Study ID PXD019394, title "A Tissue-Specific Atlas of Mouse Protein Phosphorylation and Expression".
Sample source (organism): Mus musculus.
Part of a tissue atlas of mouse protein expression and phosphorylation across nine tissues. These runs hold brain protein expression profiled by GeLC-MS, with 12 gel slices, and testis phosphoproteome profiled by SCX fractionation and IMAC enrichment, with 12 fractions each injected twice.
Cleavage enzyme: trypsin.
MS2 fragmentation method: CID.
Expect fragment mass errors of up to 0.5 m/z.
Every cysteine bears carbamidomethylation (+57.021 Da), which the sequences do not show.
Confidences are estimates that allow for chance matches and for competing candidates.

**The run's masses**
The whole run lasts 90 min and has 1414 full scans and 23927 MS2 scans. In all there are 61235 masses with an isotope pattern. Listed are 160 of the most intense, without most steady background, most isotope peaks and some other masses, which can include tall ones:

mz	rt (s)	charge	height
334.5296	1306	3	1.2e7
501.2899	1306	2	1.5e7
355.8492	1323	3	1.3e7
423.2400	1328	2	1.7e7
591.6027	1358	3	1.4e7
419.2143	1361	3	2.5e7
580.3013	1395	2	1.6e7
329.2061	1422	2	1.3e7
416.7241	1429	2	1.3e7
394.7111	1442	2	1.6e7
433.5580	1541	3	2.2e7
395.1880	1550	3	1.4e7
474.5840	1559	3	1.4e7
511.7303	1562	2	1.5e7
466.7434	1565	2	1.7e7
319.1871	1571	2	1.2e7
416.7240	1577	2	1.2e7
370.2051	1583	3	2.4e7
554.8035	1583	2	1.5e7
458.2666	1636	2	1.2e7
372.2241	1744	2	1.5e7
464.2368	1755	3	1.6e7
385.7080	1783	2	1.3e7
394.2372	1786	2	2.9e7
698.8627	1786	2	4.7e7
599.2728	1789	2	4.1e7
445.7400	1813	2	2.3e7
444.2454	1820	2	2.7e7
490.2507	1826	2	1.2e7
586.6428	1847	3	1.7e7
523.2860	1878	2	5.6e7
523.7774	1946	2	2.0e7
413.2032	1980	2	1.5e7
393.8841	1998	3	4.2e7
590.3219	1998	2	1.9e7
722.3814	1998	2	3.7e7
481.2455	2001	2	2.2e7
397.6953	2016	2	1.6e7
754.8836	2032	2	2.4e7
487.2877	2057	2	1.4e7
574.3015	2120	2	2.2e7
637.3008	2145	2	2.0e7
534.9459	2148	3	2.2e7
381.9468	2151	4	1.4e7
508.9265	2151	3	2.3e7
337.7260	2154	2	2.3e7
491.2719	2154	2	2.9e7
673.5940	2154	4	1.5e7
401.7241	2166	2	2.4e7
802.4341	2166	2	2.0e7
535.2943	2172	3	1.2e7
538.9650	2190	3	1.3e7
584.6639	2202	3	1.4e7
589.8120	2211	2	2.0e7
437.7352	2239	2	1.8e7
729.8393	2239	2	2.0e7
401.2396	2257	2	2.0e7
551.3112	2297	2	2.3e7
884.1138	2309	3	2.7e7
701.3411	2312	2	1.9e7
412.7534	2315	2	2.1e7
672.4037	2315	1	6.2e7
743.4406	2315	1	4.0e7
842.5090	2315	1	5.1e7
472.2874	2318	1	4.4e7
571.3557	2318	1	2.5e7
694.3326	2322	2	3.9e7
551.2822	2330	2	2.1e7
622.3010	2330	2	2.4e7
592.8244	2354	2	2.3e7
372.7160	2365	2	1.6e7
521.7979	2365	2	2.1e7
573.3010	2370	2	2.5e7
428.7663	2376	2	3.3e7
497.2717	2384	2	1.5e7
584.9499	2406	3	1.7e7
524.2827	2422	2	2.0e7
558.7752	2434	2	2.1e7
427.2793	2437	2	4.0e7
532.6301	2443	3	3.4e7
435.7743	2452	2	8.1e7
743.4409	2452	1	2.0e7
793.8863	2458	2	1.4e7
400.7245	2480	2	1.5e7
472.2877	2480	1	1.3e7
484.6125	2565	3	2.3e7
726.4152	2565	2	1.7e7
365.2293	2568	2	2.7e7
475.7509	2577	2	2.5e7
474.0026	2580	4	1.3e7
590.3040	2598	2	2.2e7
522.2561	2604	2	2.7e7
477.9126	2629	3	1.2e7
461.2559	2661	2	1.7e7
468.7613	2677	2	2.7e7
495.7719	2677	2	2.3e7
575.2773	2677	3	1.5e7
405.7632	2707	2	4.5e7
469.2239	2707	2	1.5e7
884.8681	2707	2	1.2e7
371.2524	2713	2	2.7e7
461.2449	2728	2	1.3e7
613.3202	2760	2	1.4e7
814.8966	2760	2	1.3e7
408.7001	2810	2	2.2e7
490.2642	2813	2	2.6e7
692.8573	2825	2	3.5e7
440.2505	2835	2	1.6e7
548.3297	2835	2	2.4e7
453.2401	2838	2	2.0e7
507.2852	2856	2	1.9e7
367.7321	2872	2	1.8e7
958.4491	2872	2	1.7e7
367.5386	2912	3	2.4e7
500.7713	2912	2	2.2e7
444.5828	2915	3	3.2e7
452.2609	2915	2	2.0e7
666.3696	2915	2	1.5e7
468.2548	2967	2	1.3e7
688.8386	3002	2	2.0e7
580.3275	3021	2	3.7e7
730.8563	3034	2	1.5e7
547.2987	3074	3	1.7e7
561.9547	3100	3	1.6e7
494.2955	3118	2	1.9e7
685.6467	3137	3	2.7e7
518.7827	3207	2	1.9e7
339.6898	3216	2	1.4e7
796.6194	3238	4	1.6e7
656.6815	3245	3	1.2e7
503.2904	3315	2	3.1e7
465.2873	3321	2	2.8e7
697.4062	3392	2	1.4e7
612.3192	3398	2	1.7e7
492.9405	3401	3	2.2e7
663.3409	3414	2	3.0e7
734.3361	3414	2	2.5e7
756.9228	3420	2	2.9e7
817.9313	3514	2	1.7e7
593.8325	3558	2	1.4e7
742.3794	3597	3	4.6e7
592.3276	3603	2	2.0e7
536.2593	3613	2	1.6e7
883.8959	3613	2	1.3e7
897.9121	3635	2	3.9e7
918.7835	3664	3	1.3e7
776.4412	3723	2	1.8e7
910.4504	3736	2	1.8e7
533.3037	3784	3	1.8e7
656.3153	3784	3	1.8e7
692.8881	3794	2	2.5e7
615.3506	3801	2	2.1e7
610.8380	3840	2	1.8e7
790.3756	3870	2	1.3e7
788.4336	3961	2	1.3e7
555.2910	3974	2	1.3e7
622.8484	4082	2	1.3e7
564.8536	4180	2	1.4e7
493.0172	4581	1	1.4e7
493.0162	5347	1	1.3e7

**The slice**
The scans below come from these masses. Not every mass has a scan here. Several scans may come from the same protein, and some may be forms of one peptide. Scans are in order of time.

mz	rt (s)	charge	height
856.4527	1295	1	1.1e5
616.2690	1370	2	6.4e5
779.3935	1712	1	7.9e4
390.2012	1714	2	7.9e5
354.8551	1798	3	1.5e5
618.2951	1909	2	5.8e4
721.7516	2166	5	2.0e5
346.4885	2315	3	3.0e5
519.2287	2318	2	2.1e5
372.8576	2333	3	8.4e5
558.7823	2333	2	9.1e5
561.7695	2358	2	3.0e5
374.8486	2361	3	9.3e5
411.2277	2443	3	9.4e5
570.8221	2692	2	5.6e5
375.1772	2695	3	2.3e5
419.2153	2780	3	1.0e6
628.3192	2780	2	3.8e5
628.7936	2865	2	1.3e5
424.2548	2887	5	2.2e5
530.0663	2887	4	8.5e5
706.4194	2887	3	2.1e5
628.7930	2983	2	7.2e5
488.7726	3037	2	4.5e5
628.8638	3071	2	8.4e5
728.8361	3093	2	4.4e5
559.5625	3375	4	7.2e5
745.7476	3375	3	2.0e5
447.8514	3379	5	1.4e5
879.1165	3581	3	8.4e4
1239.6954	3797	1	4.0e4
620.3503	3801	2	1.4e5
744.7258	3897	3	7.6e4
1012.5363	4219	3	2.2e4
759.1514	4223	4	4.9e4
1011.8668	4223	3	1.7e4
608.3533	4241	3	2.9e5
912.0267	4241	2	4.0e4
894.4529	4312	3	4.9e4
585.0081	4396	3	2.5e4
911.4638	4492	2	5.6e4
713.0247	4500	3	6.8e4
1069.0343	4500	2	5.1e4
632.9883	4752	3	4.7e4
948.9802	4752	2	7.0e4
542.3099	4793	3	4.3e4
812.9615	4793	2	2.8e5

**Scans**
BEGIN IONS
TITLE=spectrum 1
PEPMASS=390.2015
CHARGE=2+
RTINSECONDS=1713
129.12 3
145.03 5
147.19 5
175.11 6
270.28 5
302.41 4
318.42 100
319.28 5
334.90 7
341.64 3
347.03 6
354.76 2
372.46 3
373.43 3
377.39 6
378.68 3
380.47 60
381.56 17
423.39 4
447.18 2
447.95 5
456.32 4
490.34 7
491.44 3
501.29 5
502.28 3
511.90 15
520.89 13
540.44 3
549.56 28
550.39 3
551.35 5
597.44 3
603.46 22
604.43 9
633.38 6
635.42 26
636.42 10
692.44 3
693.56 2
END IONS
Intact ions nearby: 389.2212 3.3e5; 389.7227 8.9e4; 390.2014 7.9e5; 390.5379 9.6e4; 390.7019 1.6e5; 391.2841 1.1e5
Explained peaks:
y1-18 129.12
b2 145.03
y1 147.19
y5(2+) 318.42
y3 423.39
b6 633.38
y5 635.42
y5+i 636.42
y6 692.44
Candidate peptides:
1) SGPDYLK (probable)
Source protein: Intermembrane lipid transfer protein VPS13C (Vps13c, Q8BX70)

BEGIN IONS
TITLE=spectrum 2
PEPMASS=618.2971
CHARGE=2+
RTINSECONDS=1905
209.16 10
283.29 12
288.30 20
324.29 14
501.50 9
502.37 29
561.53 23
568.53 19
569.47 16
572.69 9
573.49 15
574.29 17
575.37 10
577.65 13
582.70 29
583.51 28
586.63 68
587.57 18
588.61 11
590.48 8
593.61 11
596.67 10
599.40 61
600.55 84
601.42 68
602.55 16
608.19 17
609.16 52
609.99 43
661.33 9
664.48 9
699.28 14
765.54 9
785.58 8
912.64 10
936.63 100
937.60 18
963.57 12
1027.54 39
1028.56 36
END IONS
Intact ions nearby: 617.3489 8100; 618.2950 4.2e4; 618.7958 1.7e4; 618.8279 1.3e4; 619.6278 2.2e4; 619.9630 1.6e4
Explained peaks:
b2 209.16
y2 288.30
b3 324.29
y5 593.61
p-18(2+) 609.16
y6 664.48
y7 765.54
b8 785.58
y8 912.64
y9 1027.54
Candidate peptides:
1) AHDM(ox)TAAAYLR (confident)
Source protein: Intermembrane lipid transfer protein VPS13C (Vps13c, Q8BX70)

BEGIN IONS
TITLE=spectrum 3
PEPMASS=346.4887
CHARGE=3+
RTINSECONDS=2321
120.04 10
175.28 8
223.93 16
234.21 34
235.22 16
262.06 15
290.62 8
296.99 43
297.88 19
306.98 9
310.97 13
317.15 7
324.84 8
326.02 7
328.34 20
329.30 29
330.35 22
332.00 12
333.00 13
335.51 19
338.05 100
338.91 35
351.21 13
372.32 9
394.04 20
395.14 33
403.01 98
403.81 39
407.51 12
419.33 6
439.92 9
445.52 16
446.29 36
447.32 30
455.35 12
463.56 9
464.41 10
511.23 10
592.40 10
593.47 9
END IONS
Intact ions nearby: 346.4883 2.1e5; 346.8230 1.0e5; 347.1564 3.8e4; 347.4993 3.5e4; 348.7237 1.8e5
Explained peaks:
immonium F 120.04
y3(2+) 175.28
y4(2+) 223.93
y2 234.21
b4(2+) or y5(2+) 296.99
b6(2+) 403.01
y4 or b7(2+) 446.29
b4 592.40
Candidate peptides:
1) CFHFPDSK (probable)
Source protein: Intermembrane lipid transfer protein VPS13C (Vps13c, Q8BX70)

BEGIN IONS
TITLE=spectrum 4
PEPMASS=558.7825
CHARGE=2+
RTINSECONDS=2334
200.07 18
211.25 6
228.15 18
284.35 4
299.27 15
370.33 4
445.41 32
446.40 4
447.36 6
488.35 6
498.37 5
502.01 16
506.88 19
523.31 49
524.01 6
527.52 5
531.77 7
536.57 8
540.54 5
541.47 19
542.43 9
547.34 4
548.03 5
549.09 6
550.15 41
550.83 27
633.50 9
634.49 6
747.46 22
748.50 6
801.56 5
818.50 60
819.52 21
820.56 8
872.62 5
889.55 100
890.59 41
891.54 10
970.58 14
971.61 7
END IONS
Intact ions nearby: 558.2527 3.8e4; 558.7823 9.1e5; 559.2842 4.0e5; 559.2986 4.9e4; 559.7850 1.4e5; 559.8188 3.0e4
Explained peaks:
b2-17 211.25
b2 228.15
y2 284.35
b3 299.27
b4 370.33
y7(2+) 445.41
y3 447.36
y8(2+) 502.01
p-18(2+) 550.15
y4 633.50
y5 747.46
y5+i 748.50
y6-17 801.56
y6 818.50
y6+i 819.52
y7-17 872.62
y7 889.55
y7+i 890.59
b8 970.58
b8+i 971.61
Candidate peptides:
1) NLAANWYHK (confident)
Source protein: Intermembrane lipid transfer protein VPS13C (Vps13c, Q8BX70)

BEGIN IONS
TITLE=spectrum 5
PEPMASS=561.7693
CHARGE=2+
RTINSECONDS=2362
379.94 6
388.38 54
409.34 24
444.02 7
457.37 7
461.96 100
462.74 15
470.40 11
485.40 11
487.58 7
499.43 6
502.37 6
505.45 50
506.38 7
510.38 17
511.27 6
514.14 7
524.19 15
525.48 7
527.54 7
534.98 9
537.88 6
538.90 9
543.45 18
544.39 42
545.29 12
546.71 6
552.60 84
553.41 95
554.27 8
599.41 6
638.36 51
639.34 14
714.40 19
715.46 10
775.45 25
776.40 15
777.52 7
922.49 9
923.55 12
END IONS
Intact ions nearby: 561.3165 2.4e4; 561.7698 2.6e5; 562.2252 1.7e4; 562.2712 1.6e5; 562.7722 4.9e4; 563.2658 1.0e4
Explained peaks:
y6(2+) 388.38
y3 409.34
a4 457.37
y7(2+) 461.96
b4 485.40
y8(2+) 505.45
y4 524.19
p-18(2+) 552.60
b5 599.41
y5 638.36
y5+i 639.34
b6 714.40
b6+i 715.46
y6 775.45
y6+i 776.40
y7 922.49
Candidate peptides:
1) LSFHNDSFR (confident)
Source protein: Intermembrane lipid transfer protein VPS13C (Vps13c, Q8BX70)

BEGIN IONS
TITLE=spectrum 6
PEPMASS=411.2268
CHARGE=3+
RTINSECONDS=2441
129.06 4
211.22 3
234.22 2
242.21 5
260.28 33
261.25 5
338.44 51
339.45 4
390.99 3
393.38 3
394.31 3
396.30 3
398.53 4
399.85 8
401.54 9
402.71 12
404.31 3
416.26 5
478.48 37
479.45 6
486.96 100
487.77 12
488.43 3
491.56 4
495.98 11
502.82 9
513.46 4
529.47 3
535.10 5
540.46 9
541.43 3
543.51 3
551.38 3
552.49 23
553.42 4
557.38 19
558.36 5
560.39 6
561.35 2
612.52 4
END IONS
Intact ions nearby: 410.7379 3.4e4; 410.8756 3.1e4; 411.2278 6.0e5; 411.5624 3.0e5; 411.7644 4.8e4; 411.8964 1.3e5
Explained peaks:
y2 260.28
y5(2+) 338.44
b8(2+) 486.96
y8(2+) 495.98
y9(2+) 552.49
b5 557.38
b5+i 558.36
Candidate peptides:
1) KISLDYHDIK (probable)
Source protein: Intermembrane lipid transfer protein VPS13C (Vps13c, Q8BX70)

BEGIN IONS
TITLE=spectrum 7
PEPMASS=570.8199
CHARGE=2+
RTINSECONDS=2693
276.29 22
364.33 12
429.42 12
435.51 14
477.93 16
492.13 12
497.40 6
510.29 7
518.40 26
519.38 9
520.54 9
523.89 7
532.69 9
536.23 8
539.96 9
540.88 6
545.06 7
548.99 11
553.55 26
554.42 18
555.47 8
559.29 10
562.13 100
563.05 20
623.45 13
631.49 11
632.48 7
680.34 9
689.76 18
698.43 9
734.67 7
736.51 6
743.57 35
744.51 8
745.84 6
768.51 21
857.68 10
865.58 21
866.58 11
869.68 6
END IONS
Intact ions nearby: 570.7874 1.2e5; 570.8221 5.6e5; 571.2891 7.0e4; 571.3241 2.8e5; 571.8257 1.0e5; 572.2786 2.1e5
Explained peaks:
y2 276.29
y7(2+) 435.51
y8(2+) 492.13
b5 510.29
y4 518.40
y4+i 519.38
y9(2+) 520.54
p-18(2+) 562.13
b6 623.45
y5 631.49
b7 736.51
y6 768.51
b8 865.58
b8+i 866.58
y7 869.68
Candidate peptides:
1) TGLTHIIETR (confident)
Source protein: Intermembrane lipid transfer protein VPS13C (Vps13c, Q8BX70)

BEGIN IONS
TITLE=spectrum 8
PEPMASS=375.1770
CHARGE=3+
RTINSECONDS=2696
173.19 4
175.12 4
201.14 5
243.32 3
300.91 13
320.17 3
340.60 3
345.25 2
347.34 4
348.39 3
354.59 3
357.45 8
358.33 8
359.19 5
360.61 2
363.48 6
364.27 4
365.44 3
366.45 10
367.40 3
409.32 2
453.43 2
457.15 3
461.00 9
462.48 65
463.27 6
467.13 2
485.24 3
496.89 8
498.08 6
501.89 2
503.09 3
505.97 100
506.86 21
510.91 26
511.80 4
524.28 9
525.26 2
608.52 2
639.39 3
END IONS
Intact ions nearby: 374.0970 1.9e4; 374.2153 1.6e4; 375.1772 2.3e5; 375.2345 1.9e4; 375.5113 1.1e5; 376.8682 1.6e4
Against scan 5, the neutral mass is about 0.99 Da heavier. The peaks in common include that scan's b4, y3 and y4.
Explained peaks:
a2 173.19
y1 175.12
b2 201.14
b4(2+) 243.32
b5(2+) 300.91
y3 409.32
y7(2+) 462.48
b4 485.24
y8-18(2+) 496.89
y8(2+) 505.97
y4 524.28
y4+i 525.26
y5 639.39
Candidate peptides:
1) LSFHN(deam)DSFR (confident)
Source protein: Intermembrane lipid transfer protein VPS13C (Vps13c, Q8BX70)

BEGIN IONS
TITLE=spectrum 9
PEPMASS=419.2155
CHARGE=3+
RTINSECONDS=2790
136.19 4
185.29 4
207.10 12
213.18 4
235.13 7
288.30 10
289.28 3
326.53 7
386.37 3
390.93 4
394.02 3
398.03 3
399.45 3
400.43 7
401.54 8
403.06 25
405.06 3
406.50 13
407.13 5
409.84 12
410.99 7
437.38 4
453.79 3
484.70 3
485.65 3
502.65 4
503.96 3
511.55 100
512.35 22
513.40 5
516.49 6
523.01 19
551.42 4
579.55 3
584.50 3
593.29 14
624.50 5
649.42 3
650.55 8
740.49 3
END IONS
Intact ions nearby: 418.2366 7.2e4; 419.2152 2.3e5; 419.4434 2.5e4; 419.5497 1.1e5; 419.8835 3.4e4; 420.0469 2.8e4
Explained peaks:
immonium Y 136.19
a2 207.10
b2 235.13
y2 288.30
y7(2+) 453.79
y8(2+) 511.55
y4 516.49
y9(2+) 593.29
b6 740.49
Candidate peptides:
1) AYDKFDVEIR (confident)
Source protein: Intermembrane lipid transfer protein VPS13C (Vps13c, Q8BX70)

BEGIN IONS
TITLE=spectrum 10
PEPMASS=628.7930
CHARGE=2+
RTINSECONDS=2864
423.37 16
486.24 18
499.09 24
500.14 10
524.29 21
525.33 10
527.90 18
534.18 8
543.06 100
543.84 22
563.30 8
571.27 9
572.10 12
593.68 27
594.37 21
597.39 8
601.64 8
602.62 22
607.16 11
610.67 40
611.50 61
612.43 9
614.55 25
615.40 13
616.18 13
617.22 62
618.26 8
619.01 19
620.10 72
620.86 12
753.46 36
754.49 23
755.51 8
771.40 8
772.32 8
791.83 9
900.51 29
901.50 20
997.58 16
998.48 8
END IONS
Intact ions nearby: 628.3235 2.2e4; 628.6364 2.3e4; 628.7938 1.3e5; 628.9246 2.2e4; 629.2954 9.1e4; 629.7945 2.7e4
Explained peaks:
y3 423.37
b5-18 486.24
y4 524.29
y4+i 525.33
y9(2+) 543.06
p-18(2+) 620.10
y6 753.46
y6+i 754.49
y7 900.51
y7+i 901.50
Candidate peptides:
1) N(deam)GPSFQTTFEK (confident)
Source protein: Intermembrane lipid transfer protein VPS13C (Vps13c, Q8BX70)

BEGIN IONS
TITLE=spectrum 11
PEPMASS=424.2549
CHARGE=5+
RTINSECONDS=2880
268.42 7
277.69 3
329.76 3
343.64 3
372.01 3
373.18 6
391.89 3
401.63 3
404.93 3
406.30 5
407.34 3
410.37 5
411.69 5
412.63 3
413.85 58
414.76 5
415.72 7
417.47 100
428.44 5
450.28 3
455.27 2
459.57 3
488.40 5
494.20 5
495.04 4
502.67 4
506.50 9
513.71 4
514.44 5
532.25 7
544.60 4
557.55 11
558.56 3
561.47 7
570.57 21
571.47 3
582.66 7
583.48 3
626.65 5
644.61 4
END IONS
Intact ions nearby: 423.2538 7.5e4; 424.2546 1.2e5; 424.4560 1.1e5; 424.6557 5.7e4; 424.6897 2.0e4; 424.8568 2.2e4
Explained peaks:
y4 488.40
b14(3+) 506.50
y10(2+) 557.55
Candidate peptides:
1) KKPIHLISSSDRPGLDLLK (confident)
Source protein: Intermembrane lipid transfer protein VPS13C (Vps13c, Q8BX70)

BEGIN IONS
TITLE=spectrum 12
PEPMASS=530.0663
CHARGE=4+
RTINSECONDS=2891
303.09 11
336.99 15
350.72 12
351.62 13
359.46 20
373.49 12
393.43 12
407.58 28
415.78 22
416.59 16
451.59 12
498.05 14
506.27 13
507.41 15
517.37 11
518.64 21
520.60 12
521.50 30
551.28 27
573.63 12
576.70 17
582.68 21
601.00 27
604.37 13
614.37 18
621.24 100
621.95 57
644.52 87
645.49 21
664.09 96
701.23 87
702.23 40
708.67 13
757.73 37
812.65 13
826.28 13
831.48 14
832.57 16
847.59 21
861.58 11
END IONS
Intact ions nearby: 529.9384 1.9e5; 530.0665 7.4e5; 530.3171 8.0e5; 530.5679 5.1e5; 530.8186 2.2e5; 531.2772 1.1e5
Explained peaks:
b6(2+) 359.46
b7(2+) 415.78
y11(2+) 601.00
b5 604.37
y17(3+) 621.24
y12(2+) 644.52
y18(3+) 664.09
y13(2+) 701.23
y14(2+) 757.73
y15(2+) 826.28
Candidate peptides:
1) KKPIHLISSSDRPGLDLLK (probable)
Source protein: Intermembrane lipid transfer protein VPS13C (Vps13c, Q8BX70)

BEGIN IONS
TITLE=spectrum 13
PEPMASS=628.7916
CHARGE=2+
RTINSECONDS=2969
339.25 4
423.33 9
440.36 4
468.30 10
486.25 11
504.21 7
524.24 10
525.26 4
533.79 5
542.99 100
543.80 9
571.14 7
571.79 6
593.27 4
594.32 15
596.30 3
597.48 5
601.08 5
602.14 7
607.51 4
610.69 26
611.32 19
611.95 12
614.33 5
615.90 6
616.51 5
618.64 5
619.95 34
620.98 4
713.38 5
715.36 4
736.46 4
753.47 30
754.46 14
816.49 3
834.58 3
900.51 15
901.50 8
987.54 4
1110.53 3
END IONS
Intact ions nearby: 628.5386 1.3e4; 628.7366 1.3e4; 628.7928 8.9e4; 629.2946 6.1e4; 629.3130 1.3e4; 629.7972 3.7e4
The same precursor as scan 10, but 2 min later. Shared peaks include that scan's y3, y4, y6, y7 and y9(2+).
Explained peaks:
b4-18 339.25
y3 423.33
b5-18 486.25
b5 504.21
y4 524.24
y4+i 525.26
y9(2+) 542.99
b6-18 614.33
p-18(2+) 619.95
b7-18 715.36
y6-17 736.46
y6 753.47
y6+i 754.46
b8-18 816.49
b8 834.58
y7 900.51
y7+i 901.50
y8 987.54
b10 1110.53
Candidate peptides:
1) N(deam)GPSFQTTFEK (confident)
Source protein: Intermembrane lipid transfer protein VPS13C (Vps13c, Q8BX70)

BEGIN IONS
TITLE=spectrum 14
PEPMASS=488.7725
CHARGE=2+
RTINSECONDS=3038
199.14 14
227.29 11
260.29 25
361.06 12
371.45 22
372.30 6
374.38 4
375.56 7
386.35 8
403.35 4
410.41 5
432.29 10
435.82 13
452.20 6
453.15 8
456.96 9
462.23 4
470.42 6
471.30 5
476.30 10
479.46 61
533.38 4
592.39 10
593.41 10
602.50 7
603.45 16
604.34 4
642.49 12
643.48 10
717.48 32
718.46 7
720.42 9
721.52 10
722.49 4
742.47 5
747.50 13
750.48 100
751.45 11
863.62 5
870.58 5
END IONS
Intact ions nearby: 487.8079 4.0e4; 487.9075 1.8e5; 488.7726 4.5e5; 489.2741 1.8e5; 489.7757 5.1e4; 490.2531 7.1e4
Explained peaks:
a2 199.14
b2 227.29
y2 260.29
b3 374.38
y7(2+) 432.29
y4-18 470.42
p-18(2+) 479.46
b5 602.50
y5 603.45
y5+i 604.34
b6 717.48
b6+i 718.46
y6 750.48
y6+i 751.45
y7 863.62
Candidate peptides:
1) LLM(ox)DIDLK (confident)
Source protein: Intermembrane lipid transfer protein VPS13C (Vps13c, Q8BX70)

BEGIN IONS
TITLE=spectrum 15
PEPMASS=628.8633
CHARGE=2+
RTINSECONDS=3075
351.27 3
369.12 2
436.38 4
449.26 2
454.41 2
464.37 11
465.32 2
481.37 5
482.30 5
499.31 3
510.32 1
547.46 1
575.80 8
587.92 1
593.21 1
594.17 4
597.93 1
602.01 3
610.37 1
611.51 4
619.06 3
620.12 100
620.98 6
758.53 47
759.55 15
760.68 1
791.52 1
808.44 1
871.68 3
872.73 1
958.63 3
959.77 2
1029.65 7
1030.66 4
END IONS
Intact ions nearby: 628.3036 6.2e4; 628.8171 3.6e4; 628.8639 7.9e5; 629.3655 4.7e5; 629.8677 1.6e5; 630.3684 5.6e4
Explained peaks:
y9(2+) 436.38
y5 449.26
b5-18 481.37
b5-17 482.30
b5 499.31
p-18(2+) 620.12
y8 758.53
y8+i 759.55
y9 871.68
y9+i 872.73
y10 958.63
y10+i 959.77
y11 1029.65
y11+i 1030.66
Candidate peptides:
1) QVASIPVLSGGTK (probable)
Source protein: Intermembrane lipid transfer protein VPS13C (Vps13c, Q8BX70)

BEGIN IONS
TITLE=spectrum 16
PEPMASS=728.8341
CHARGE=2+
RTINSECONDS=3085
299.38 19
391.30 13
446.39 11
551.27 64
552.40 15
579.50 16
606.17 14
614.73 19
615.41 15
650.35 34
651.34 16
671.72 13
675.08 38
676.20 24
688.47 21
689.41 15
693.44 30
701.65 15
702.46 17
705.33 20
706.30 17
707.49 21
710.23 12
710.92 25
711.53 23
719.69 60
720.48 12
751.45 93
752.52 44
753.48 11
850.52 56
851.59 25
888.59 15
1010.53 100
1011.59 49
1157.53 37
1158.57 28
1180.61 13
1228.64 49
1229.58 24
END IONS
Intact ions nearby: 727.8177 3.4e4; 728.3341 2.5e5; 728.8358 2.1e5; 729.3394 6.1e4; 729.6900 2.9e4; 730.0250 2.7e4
Explained peaks:
b3 299.38
y3 391.30
b4 446.39
y4 551.27
y4+i 552.40
y9(2+) 579.50
y5 650.35
y5+i 651.34
b6-17 688.47
b6 705.33
p-18(2+) 719.69
y6 751.45
y6+i 752.52
y7 850.52
y7+i 851.59
b8-17 888.59
y8 1010.53
y8+i 1011.59
y9 1157.53
y9+i 1158.57
b10 1180.61
y10 1228.64
y10+i 1229.58
Candidate peptides:
1) LNAFCVTVCDEK as its M+1 isotope (confident)
Source protein: Intermembrane lipid transfer protein VPS13C (Vps13c, Q8BX70)

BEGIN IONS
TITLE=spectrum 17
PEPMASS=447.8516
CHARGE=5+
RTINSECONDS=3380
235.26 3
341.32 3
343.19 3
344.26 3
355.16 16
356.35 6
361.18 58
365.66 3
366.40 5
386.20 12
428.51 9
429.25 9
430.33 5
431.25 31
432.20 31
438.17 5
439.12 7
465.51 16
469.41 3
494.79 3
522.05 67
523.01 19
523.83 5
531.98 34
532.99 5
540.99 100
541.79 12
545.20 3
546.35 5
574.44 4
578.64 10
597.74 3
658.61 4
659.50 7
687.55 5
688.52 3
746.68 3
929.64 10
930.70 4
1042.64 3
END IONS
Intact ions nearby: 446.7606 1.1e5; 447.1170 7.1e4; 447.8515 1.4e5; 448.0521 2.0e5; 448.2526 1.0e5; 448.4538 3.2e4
Explained peaks:
b4(2+) 235.26
b3 341.32
y9(3+) 361.18
y7(2+) 428.51
b8(2+) 465.51
b4 469.41
b9(2+) 522.05
y9-18(2+) 531.98
y9(2+) 540.99
b10(2+) 578.64
b8 929.64
b8+i 930.70
b9 1042.64
Candidate peptides:
1) INLKPSYLIIPQTGFHHEK (probable)
Source protein: Intermembrane lipid transfer protein VPS13C (Vps13c, Q8BX70)

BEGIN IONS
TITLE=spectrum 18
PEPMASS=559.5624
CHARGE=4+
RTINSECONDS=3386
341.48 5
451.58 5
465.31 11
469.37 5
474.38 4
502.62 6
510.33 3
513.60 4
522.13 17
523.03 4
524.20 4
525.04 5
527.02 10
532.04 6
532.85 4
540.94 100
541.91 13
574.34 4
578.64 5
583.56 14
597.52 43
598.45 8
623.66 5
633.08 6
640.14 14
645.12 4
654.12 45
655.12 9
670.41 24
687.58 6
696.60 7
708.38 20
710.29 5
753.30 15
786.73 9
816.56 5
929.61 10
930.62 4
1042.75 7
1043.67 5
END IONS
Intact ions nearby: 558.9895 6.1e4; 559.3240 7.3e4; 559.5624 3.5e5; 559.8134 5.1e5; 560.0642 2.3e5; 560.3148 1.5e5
The same neutral mass as scan 17, at another charge and at about the same time. Recurring here: scan 17's b4, b8, b8(2+), b9, b9(2+), b10(2+) and y9(2+).
Explained peaks:
b8(2+) 465.31
b4 469.37
b9(2+) 522.13
y9(2+) 540.94
b10(2+) 578.64
y10(2+) 597.52
y11(2+) 654.12
y17(3+) 670.41
y18(3+) 708.38
y12(2+) 710.29
b7 816.56
b8 929.61
b8+i 930.62
b9 1042.75
b9+i 1043.67
Candidate peptides:
1) INLKPSYLIIPQTGFHHEK (confident)
Source protein: Intermembrane lipid transfer protein VPS13C (Vps13c, Q8BX70)

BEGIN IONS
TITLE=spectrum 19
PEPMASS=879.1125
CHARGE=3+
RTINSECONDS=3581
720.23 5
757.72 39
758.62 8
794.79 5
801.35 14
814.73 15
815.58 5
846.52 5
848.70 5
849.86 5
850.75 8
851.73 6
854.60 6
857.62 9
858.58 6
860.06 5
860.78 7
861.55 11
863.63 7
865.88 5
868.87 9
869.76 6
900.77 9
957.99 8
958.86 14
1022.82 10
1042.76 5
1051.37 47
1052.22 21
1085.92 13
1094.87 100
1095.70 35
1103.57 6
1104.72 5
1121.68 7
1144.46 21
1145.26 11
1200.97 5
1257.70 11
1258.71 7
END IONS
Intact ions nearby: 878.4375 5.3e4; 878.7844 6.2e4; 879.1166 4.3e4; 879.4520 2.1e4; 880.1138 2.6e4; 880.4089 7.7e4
Explained peaks:
b7 720.23
y13(2+) 757.72
y22(3+) 801.35
y14(2+) 814.73
y16(2+) 900.77
y17(2+) 958.86
y18(2+) 1022.82
y19(2+) 1051.37
y20(2+) 1094.87
b11-18 1103.57
b11-18+i 1104.72
b11 1121.68
y21(2+) 1144.46
Candidate peptides:
1) FSLVSGEDTANPPVIDKM(ox)EVQ(deam)LTK (possible)
2) FSLVSGEDTAN(deam)PPVIDKM(ox)EVQLTK (unlikely)
3) FSLVSGEDTANPPVIDKM(ox)EVQLTK as its M+1 isotope (unlikely)
Source protein: Intermembrane lipid transfer protein VPS13C (Vps13c, Q8BX70), if the peptide is right

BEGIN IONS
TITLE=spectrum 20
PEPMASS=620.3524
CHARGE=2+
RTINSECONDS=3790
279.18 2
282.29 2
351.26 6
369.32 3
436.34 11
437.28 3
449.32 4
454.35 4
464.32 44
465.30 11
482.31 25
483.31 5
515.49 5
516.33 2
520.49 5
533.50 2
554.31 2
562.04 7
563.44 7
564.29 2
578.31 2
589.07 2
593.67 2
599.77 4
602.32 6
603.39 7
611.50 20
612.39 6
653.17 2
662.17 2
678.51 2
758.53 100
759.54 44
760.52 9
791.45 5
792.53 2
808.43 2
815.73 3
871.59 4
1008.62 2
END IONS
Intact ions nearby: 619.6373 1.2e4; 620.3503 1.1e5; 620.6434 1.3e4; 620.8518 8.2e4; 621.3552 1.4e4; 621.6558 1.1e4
Against scan 15, this peptide measures about 17.02 Da lighter. Recurring here: that scan's y5, y8, y9 and y9(2+). Moved by the same mass: scan 15's b5 to 482.31.
Explained peaks:
b4-18 351.26
b4 369.32
y9(2+) 436.34
y5 449.32
a5 454.35
b5-18 464.32
b5 482.31
b5+i 483.31
y11(2+) 515.49
p-18(2+) 611.50
b7 678.51
y8 758.53
y8+i 759.54
b8 791.45
b8+i 792.53
y9 871.59
Candidate peptides:
1) (pyro)-QVASIPVLSGGTK (confident)
Source protein: Intermembrane lipid transfer protein VPS13C (Vps13c, Q8BX70)

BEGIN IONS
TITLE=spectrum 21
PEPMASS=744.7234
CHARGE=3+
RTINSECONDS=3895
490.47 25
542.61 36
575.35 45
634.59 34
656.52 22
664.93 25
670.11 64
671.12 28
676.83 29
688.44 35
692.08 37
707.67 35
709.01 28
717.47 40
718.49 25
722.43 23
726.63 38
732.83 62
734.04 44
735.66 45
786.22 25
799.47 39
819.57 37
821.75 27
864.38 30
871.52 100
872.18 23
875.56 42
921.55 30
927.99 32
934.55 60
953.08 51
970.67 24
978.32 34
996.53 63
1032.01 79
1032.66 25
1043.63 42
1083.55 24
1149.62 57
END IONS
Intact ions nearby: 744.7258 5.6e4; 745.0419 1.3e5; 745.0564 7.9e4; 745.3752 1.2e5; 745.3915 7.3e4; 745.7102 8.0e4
Explained peaks:
y4 490.47
b10(2+) 542.61
y10(2+) 575.35
b13(2+) 707.67
y7 819.57
b15(2+) 821.75
b16(2+) 872.18
b17(2+) 921.55
y8 934.55
b9 970.67
b18(2+) 978.32
b19(2+) 1043.63
b10 1083.55
y10 1149.62
Candidate peptides:
1) GELKPM(ox)QVALSQDDLTVLMK (probable)
Source protein: Intermembrane lipid transfer protein VPS13C (Vps13c, Q8BX70)

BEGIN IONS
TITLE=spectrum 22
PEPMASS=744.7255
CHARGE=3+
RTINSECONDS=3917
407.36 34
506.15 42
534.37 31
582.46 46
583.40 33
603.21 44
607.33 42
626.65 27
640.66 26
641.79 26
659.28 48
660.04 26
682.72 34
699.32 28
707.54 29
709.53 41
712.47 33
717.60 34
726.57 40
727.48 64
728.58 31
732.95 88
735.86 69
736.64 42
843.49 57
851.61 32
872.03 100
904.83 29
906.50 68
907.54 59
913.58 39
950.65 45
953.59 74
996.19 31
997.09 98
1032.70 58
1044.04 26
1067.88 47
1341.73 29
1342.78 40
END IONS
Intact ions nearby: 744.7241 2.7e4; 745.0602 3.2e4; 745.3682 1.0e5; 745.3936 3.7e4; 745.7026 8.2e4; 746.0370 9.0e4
Explained peaks:
y3 407.36
b10(2+) 534.37
y5 607.33
b12(2+) 641.79
b13(2+) 699.32
b17-18(2+) 904.83
b17(2+) 913.58
y8 950.65
b10 1067.88
Candidate peptides:
1) GELKPMQVALSQDDLTVLM(ox)K (probable)
Source protein: Intermembrane lipid transfer protein VPS13C (Vps13c, Q8BX70)

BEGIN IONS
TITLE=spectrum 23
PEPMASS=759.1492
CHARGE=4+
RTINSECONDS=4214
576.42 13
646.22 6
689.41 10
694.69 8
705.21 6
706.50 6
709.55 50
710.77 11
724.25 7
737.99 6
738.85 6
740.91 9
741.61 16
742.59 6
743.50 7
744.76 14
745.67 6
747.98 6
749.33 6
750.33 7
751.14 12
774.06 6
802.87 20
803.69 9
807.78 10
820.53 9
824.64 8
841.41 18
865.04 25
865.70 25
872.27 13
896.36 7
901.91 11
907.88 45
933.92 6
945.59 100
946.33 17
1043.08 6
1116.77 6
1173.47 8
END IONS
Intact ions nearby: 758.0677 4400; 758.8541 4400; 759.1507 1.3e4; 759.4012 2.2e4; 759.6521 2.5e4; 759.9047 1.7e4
Explained peaks:
y4 576.42
y5 689.41
y11(2+) 694.69
y18(3+) 741.61
y12(2+) 751.14
y20(3+) or y6 802.87
y13(2+) 807.78
b22(3+) 820.53
y21(3+) 841.41
y22(3+) 865.04
y14(2+) 872.27
y23(3+) 907.88
y24(3+) 945.59
b19(2+) 1043.08
b20(2+) 1116.77
b21(2+) 1173.47
Candidate peptides:
1) TVLQADSPQHDVEILKPVNM(ox)LLCIQR (confident)
Source protein: Intermembrane lipid transfer protein VPS13C (Vps13c, Q8BX70)

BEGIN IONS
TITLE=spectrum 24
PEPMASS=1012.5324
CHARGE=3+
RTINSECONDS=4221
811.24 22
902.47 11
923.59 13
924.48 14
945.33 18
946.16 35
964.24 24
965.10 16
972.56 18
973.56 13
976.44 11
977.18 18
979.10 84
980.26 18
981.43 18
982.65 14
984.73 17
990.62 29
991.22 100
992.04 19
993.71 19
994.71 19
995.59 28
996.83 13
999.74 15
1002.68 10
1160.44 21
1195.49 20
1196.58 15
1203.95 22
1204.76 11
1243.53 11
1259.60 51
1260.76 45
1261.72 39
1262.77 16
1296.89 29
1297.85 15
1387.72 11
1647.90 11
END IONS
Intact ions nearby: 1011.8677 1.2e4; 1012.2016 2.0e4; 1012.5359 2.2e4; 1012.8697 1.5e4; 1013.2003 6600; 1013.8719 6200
Explained peaks:
b9-17 924.48
y16(2+) 979.10
y19(2+) 1160.44
y20(2+) 1203.95
y10 1259.60
y10+i 1260.76
y11 1387.72
b15 1647.90
Candidate peptides:
1) TVLQADSPQ(deam)HDVEILKPVNM(ox)LLCIQR as its M+1 isotope (possible)
2) TVLQADSPQHDVEILKPVNM(ox)LLCIQR as its M+2 isotope (unlikely)
3) TVLQ(deam)ADSPQHDVEILKPVNM(ox)LLCIQR as its M+1 isotope (unlikely)
4) TVLQADSPQHDVEILKPVN(deam)M(ox)LLCIQR as its M+1 isotope (unlikely)
A deamidated peptide is hard to tell from a heavier isotope of the unmodified one.
Source protein: Intermembrane lipid transfer protein VPS13C (Vps13c, Q8BX70)

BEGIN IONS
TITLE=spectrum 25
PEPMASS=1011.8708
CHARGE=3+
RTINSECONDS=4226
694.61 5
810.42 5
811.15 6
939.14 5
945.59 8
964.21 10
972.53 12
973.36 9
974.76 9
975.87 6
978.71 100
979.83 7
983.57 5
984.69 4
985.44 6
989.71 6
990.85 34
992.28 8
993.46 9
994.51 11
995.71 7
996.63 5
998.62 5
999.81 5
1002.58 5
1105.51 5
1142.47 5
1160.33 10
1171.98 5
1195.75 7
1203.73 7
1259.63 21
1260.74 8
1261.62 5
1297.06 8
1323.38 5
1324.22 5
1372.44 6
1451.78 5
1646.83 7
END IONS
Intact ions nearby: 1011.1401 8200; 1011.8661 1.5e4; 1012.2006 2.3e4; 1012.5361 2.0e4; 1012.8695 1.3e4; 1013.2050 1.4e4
Explained peaks:
y11(2+) 694.61
y24(3+) 945.59
y25-18(3+) or y25-17(3+) 972.53
y19(2+) 1160.33
y20(2+) 1203.73
y10 1259.63
y10+i 1260.74
y22(2+) 1297.06
b15 1646.83
Candidate peptides:
1) TVLQADSPQHDVEILKPVNM(ox)LLCIQR (probable)
Source protein: Intermembrane lipid transfer protein VPS13C (Vps13c, Q8BX70)

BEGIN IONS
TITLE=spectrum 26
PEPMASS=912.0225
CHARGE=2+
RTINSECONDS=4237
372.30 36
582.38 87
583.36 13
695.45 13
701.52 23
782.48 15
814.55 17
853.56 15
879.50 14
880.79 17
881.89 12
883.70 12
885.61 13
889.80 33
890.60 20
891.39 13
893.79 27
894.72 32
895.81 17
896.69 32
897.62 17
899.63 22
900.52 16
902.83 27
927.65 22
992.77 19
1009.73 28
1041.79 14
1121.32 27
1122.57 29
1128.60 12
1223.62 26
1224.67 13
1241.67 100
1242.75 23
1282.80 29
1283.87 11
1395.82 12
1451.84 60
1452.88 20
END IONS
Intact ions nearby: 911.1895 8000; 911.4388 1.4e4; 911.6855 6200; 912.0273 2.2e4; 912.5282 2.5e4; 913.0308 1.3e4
Explained peaks:
y3 372.30
y5 582.38
y5+i 583.36
y6 695.45
b6 701.52
y7 782.48
b7 814.55
y8-17 879.50
y8 896.69
y8+i 897.62
a8 899.63
b8 927.65
y9 1009.73
b9 1041.79
y10 1122.57
b10 1128.60
b11-18 1223.62
b11-18+i 1224.67
b11 1241.67
b11+i 1242.75
y11 1282.80
y11+i 1283.87
y12 1395.82
b13 1451.84
b13+i 1452.88
Candidate peptides:
1) IKDALCLINSIPLPQK (confident)
Source protein: Intermembrane lipid transfer protein VPS13C (Vps13c, Q8BX70)

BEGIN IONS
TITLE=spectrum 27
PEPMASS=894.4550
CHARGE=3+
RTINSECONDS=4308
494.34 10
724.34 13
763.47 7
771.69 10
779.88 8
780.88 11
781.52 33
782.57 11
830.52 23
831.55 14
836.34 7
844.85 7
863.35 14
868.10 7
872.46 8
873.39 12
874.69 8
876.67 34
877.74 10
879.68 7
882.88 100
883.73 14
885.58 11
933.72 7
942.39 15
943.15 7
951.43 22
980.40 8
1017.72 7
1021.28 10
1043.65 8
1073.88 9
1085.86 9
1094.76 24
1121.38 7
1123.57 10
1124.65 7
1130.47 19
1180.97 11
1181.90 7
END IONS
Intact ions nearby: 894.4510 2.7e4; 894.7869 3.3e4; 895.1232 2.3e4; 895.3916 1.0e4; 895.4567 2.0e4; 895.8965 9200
Explained peaks:
y4 494.34
y6 724.34
y7-18 763.47
b13(2+) 779.88
y7 781.52
y7+i 782.57
b14(2+) 830.52
b7 873.39
b15-18(2+) 885.58
b16(2+) 951.43
b18-18(2+) 1021.28
b19-18(2+) 1085.86
b19(2+) 1094.76
y10 1123.57
y10+i 1124.65
b20(2+) 1130.47
b21(2+) 1180.97
Candidate peptides:
1) QQKEEETILVFNVTQLGTEATM(ox)R (probable)
Source protein: Intermembrane lipid transfer protein VPS13C (Vps13c, Q8BX70)

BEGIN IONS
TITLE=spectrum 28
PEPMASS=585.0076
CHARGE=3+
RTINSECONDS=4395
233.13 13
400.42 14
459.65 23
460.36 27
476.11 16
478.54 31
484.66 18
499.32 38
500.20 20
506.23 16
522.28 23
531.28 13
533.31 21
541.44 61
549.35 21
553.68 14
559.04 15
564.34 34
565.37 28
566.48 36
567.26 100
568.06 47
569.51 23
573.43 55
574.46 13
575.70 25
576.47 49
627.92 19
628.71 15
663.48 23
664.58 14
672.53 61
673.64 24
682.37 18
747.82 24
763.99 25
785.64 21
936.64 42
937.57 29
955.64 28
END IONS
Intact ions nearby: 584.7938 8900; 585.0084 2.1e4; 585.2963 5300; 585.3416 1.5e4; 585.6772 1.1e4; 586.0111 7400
Explained peaks:
b4 400.42
b9(2+) 484.66
b5 499.32
y9(2+) 522.28
b10(2+) 541.44
y5 573.43
y5+i 574.46
y11(2+) 627.92
y6 672.53
y6+i 673.64
b14(2+) 747.82
y7 785.64
Candidate peptides:
1) KAAEVPNEELVSLLLK (probable)
Source protein: Intermembrane lipid transfer protein VPS13C (Vps13c, Q8BX70)

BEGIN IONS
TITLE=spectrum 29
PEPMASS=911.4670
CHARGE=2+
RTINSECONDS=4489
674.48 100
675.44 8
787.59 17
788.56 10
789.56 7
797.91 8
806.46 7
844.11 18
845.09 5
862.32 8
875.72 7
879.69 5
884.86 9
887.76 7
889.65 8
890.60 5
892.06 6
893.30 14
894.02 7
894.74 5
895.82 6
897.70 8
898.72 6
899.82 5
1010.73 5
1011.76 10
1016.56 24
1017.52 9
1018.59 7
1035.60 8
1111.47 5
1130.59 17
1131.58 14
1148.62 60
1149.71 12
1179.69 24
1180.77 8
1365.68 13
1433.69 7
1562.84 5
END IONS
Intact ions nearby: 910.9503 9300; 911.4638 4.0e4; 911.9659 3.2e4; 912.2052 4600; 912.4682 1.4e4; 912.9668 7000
Explained peaks:
y6 674.48
y6+i 675.44
y7 787.59
y7+i 788.56
y14(2+) 797.91
b7 806.46
y8-18 897.70
y9 1016.56
b9 1035.60
b10-18 1130.59
b10 1148.62
b10+i 1149.71
y10 1179.69
y10+i 1180.77
y11 1365.68
b13 1433.69
b14 1562.84
Candidate peptides:
1) NLSAAWYTQIPGMEIK (confident)
Source protein: Intermembrane lipid transfer protein VPS13C (Vps13c, Q8BX70)

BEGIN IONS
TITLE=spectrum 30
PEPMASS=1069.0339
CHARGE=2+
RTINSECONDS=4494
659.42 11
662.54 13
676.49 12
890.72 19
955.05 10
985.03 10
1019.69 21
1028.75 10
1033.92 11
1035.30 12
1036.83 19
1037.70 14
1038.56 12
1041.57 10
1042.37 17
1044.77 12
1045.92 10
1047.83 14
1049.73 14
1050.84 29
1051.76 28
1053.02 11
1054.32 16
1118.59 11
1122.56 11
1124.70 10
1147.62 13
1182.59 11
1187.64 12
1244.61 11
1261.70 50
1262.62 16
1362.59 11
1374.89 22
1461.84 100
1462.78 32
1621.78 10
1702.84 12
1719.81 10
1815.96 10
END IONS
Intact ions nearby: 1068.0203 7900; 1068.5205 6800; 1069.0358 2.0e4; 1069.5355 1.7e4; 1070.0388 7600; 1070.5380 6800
Explained peaks:
b6-17 659.42
y5 662.54
b6 676.49
y7 890.72
y16(2+) 955.05
y8 1019.69
b10 1118.59
y9 1147.62
y10 1261.70
y10+i 1262.62
b12 1362.59
y11 1374.89
y12 1461.84
y12+i 1462.78
b15 1702.84
b16 1815.96
Candidate peptides:
1) LDSM(ox)NVSLNQEDLNLLFR (confident)
Source protein: Intermembrane lipid transfer protein VPS13C (Vps13c, Q8BX70)

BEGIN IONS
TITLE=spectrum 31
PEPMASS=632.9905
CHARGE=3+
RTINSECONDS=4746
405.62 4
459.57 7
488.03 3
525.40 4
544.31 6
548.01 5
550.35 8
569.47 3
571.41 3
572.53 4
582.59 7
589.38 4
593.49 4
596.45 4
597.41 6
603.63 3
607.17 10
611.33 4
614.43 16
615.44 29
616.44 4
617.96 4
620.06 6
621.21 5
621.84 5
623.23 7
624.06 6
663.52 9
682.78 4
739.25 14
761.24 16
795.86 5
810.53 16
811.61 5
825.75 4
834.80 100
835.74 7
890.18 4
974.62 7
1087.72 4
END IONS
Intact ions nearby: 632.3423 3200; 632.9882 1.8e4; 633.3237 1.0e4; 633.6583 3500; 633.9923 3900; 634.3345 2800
Explained peaks:
b9(2+) 488.03
y4 550.35
a6 614.43
b11(2+) 617.96
y5 663.52
y6 810.53
y6+i 811.61
b9 974.62
b10 1087.72
Candidate peptides:
1) ITAELNAFNIFICDQK (probable)
Source protein: Intermembrane lipid transfer protein VPS13C (Vps13c, Q8BX70)

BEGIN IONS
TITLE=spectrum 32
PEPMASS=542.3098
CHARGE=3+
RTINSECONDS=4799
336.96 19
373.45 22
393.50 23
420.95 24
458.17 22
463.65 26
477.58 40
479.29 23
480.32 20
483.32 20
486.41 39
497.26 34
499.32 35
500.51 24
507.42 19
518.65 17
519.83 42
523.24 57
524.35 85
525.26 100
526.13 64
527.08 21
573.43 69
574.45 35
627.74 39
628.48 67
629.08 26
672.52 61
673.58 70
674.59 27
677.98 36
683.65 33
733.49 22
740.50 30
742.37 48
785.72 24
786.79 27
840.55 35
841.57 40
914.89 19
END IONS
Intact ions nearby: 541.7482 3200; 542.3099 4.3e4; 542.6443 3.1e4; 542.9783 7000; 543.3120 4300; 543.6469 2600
Compared with scan 28, this peptide measures about 128.09 Da lighter. Recurring here: scan 28's y5, y6, y7 and y11(2+). Moved by the same mass, divided by the ion's charge: that scan's b9(2+) to 420.95 (b8(2+) here), b10(2+) to 477.58 (b9(2+) here), b14(2+) to 683.65 (b13(2+) here), y9(2+) to 458.17 (y8(2+) here).
Explained peaks:
y6(2+) 336.96
y3 373.45
y7(2+) 393.50
b8(2+) 420.95
y8(2+) 458.17
b9(2+) 477.58
y4 486.41
y5 573.43
y5+i 574.45
y11(2+) 627.74
y6 672.52
b13(2+) 683.65
y13(2+) 742.37
y7 785.72
b8 840.55
Candidate peptides:
1) AAEVPNEELVSLLLK (confident)
Source protein: Intermembrane lipid transfer protein VPS13C (Vps13c, Q8BX70)

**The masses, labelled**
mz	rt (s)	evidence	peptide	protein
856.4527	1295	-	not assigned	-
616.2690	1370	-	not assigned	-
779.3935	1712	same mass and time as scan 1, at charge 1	SGPDYLK	Vps13c
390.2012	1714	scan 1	SGPDYLK	Vps13c
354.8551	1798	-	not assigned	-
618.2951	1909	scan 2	AHDM(ox)TAAAYLR	Vps13c
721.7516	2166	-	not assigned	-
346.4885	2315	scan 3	CFHFPDSK	Vps13c
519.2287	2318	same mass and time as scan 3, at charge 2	CFHFPDSK	Vps13c
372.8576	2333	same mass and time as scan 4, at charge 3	NLAANWYHK	Vps13c
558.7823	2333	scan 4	NLAANWYHK	Vps13c
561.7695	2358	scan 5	LSFHNDSFR	Vps13c
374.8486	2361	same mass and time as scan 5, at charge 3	LSFHNDSFR	Vps13c
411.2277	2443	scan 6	KISLDYHDIK	Vps13c
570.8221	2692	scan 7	TGLTHIIETR	Vps13c
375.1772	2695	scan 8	LSFHN(deam)DSFR	Vps13c
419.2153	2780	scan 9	AYDKFDVEIR	Vps13c
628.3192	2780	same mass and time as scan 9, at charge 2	AYDKFDVEIR	Vps13c
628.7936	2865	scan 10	N(deam)GPSFQTTFEK	Vps13c
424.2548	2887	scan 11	KKPIHLISSSDRPGLDLLK	Vps13c
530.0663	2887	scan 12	KKPIHLISSSDRPGLDLLK	Vps13c
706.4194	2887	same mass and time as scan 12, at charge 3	KKPIHLISSSDRPGLDLLK	Vps13c
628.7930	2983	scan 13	N(deam)GPSFQTTFEK	Vps13c
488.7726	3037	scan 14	LLM(ox)DIDLK	Vps13c
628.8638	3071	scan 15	QVASIPVLSGGTK	Vps13c
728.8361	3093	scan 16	LNAFCVTVCDEK as its M+1 isotope	Vps13c
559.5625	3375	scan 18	INLKPSYLIIPQTGFHHEK	Vps13c
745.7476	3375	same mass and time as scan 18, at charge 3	INLKPSYLIIPQTGFHHEK	Vps13c
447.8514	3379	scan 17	INLKPSYLIIPQTGFHHEK	Vps13c
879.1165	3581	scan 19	FSLVSGEDTANPPVIDKM(ox)EVQ(deam)LTK (only a guess)	Vps13c, if the peptide is right
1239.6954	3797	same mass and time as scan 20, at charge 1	(pyro)-QVASIPVLSGGTK	Vps13c
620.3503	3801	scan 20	(pyro)-QVASIPVLSGGTK	Vps13c
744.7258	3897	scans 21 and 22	GELKPMQVALSQDDLTVLM(ox)K	Vps13c
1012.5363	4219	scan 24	TVLQADSPQ(deam)HDVEILKPVNM(ox)LLCIQR as its M+1 isotope (uncertain)	Vps13c
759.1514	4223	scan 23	TVLQADSPQHDVEILKPVNM(ox)LLCIQR	Vps13c
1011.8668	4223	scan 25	TVLQADSPQHDVEILKPVNM(ox)LLCIQR	Vps13c
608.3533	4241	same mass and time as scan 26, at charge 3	IKDALCLINSIPLPQK	Vps13c
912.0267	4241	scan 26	IKDALCLINSIPLPQK	Vps13c
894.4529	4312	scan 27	QQKEEETILVFNVTQLGTEATM(ox)R	Vps13c
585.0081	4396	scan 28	KAAEVPNEELVSLLLK	Vps13c
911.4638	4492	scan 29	NLSAAWYTQIPGMEIK	Vps13c
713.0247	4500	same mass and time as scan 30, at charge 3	LDSM(ox)NVSLNQEDLNLLFR	Vps13c
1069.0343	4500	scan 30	LDSM(ox)NVSLNQEDLNLLFR	Vps13c
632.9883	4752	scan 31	ITAELNAFNIFICDQK	Vps13c
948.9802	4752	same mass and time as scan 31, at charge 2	ITAELNAFNIFICDQK	Vps13c
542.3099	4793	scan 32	AAEVPNEELVSLLLK	Vps13c
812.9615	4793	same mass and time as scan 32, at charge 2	AAEVPNEELVSLLLK	Vps13c

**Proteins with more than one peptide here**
- Scans 1, 2, 3, 4, 5, 6, 7, 8, 9, 10, 11, 12, 13, 14, 15, 16, 17, 18, 20, 21, 22, 23, 24, 25, 26, 27, 28, 29, 30, 31 and 32: 23 peptides of Intermembrane lipid transfer protein VPS13C (Vps13c, Q8BX70). These scans cover residues 675-684, 691-709, 744-753, 821-836, 845-857, 898-913, 926-948, 960-969, 973-991, 1000-1010, 1088-1099, 1328-1336, 1346-1363, 1463-1473, 1479-1486, 1598-1613, 1751-1758, 1816-1877, 1908-1914 and 1955-1963 of its 3748 residues. Scan 19 may belong here too.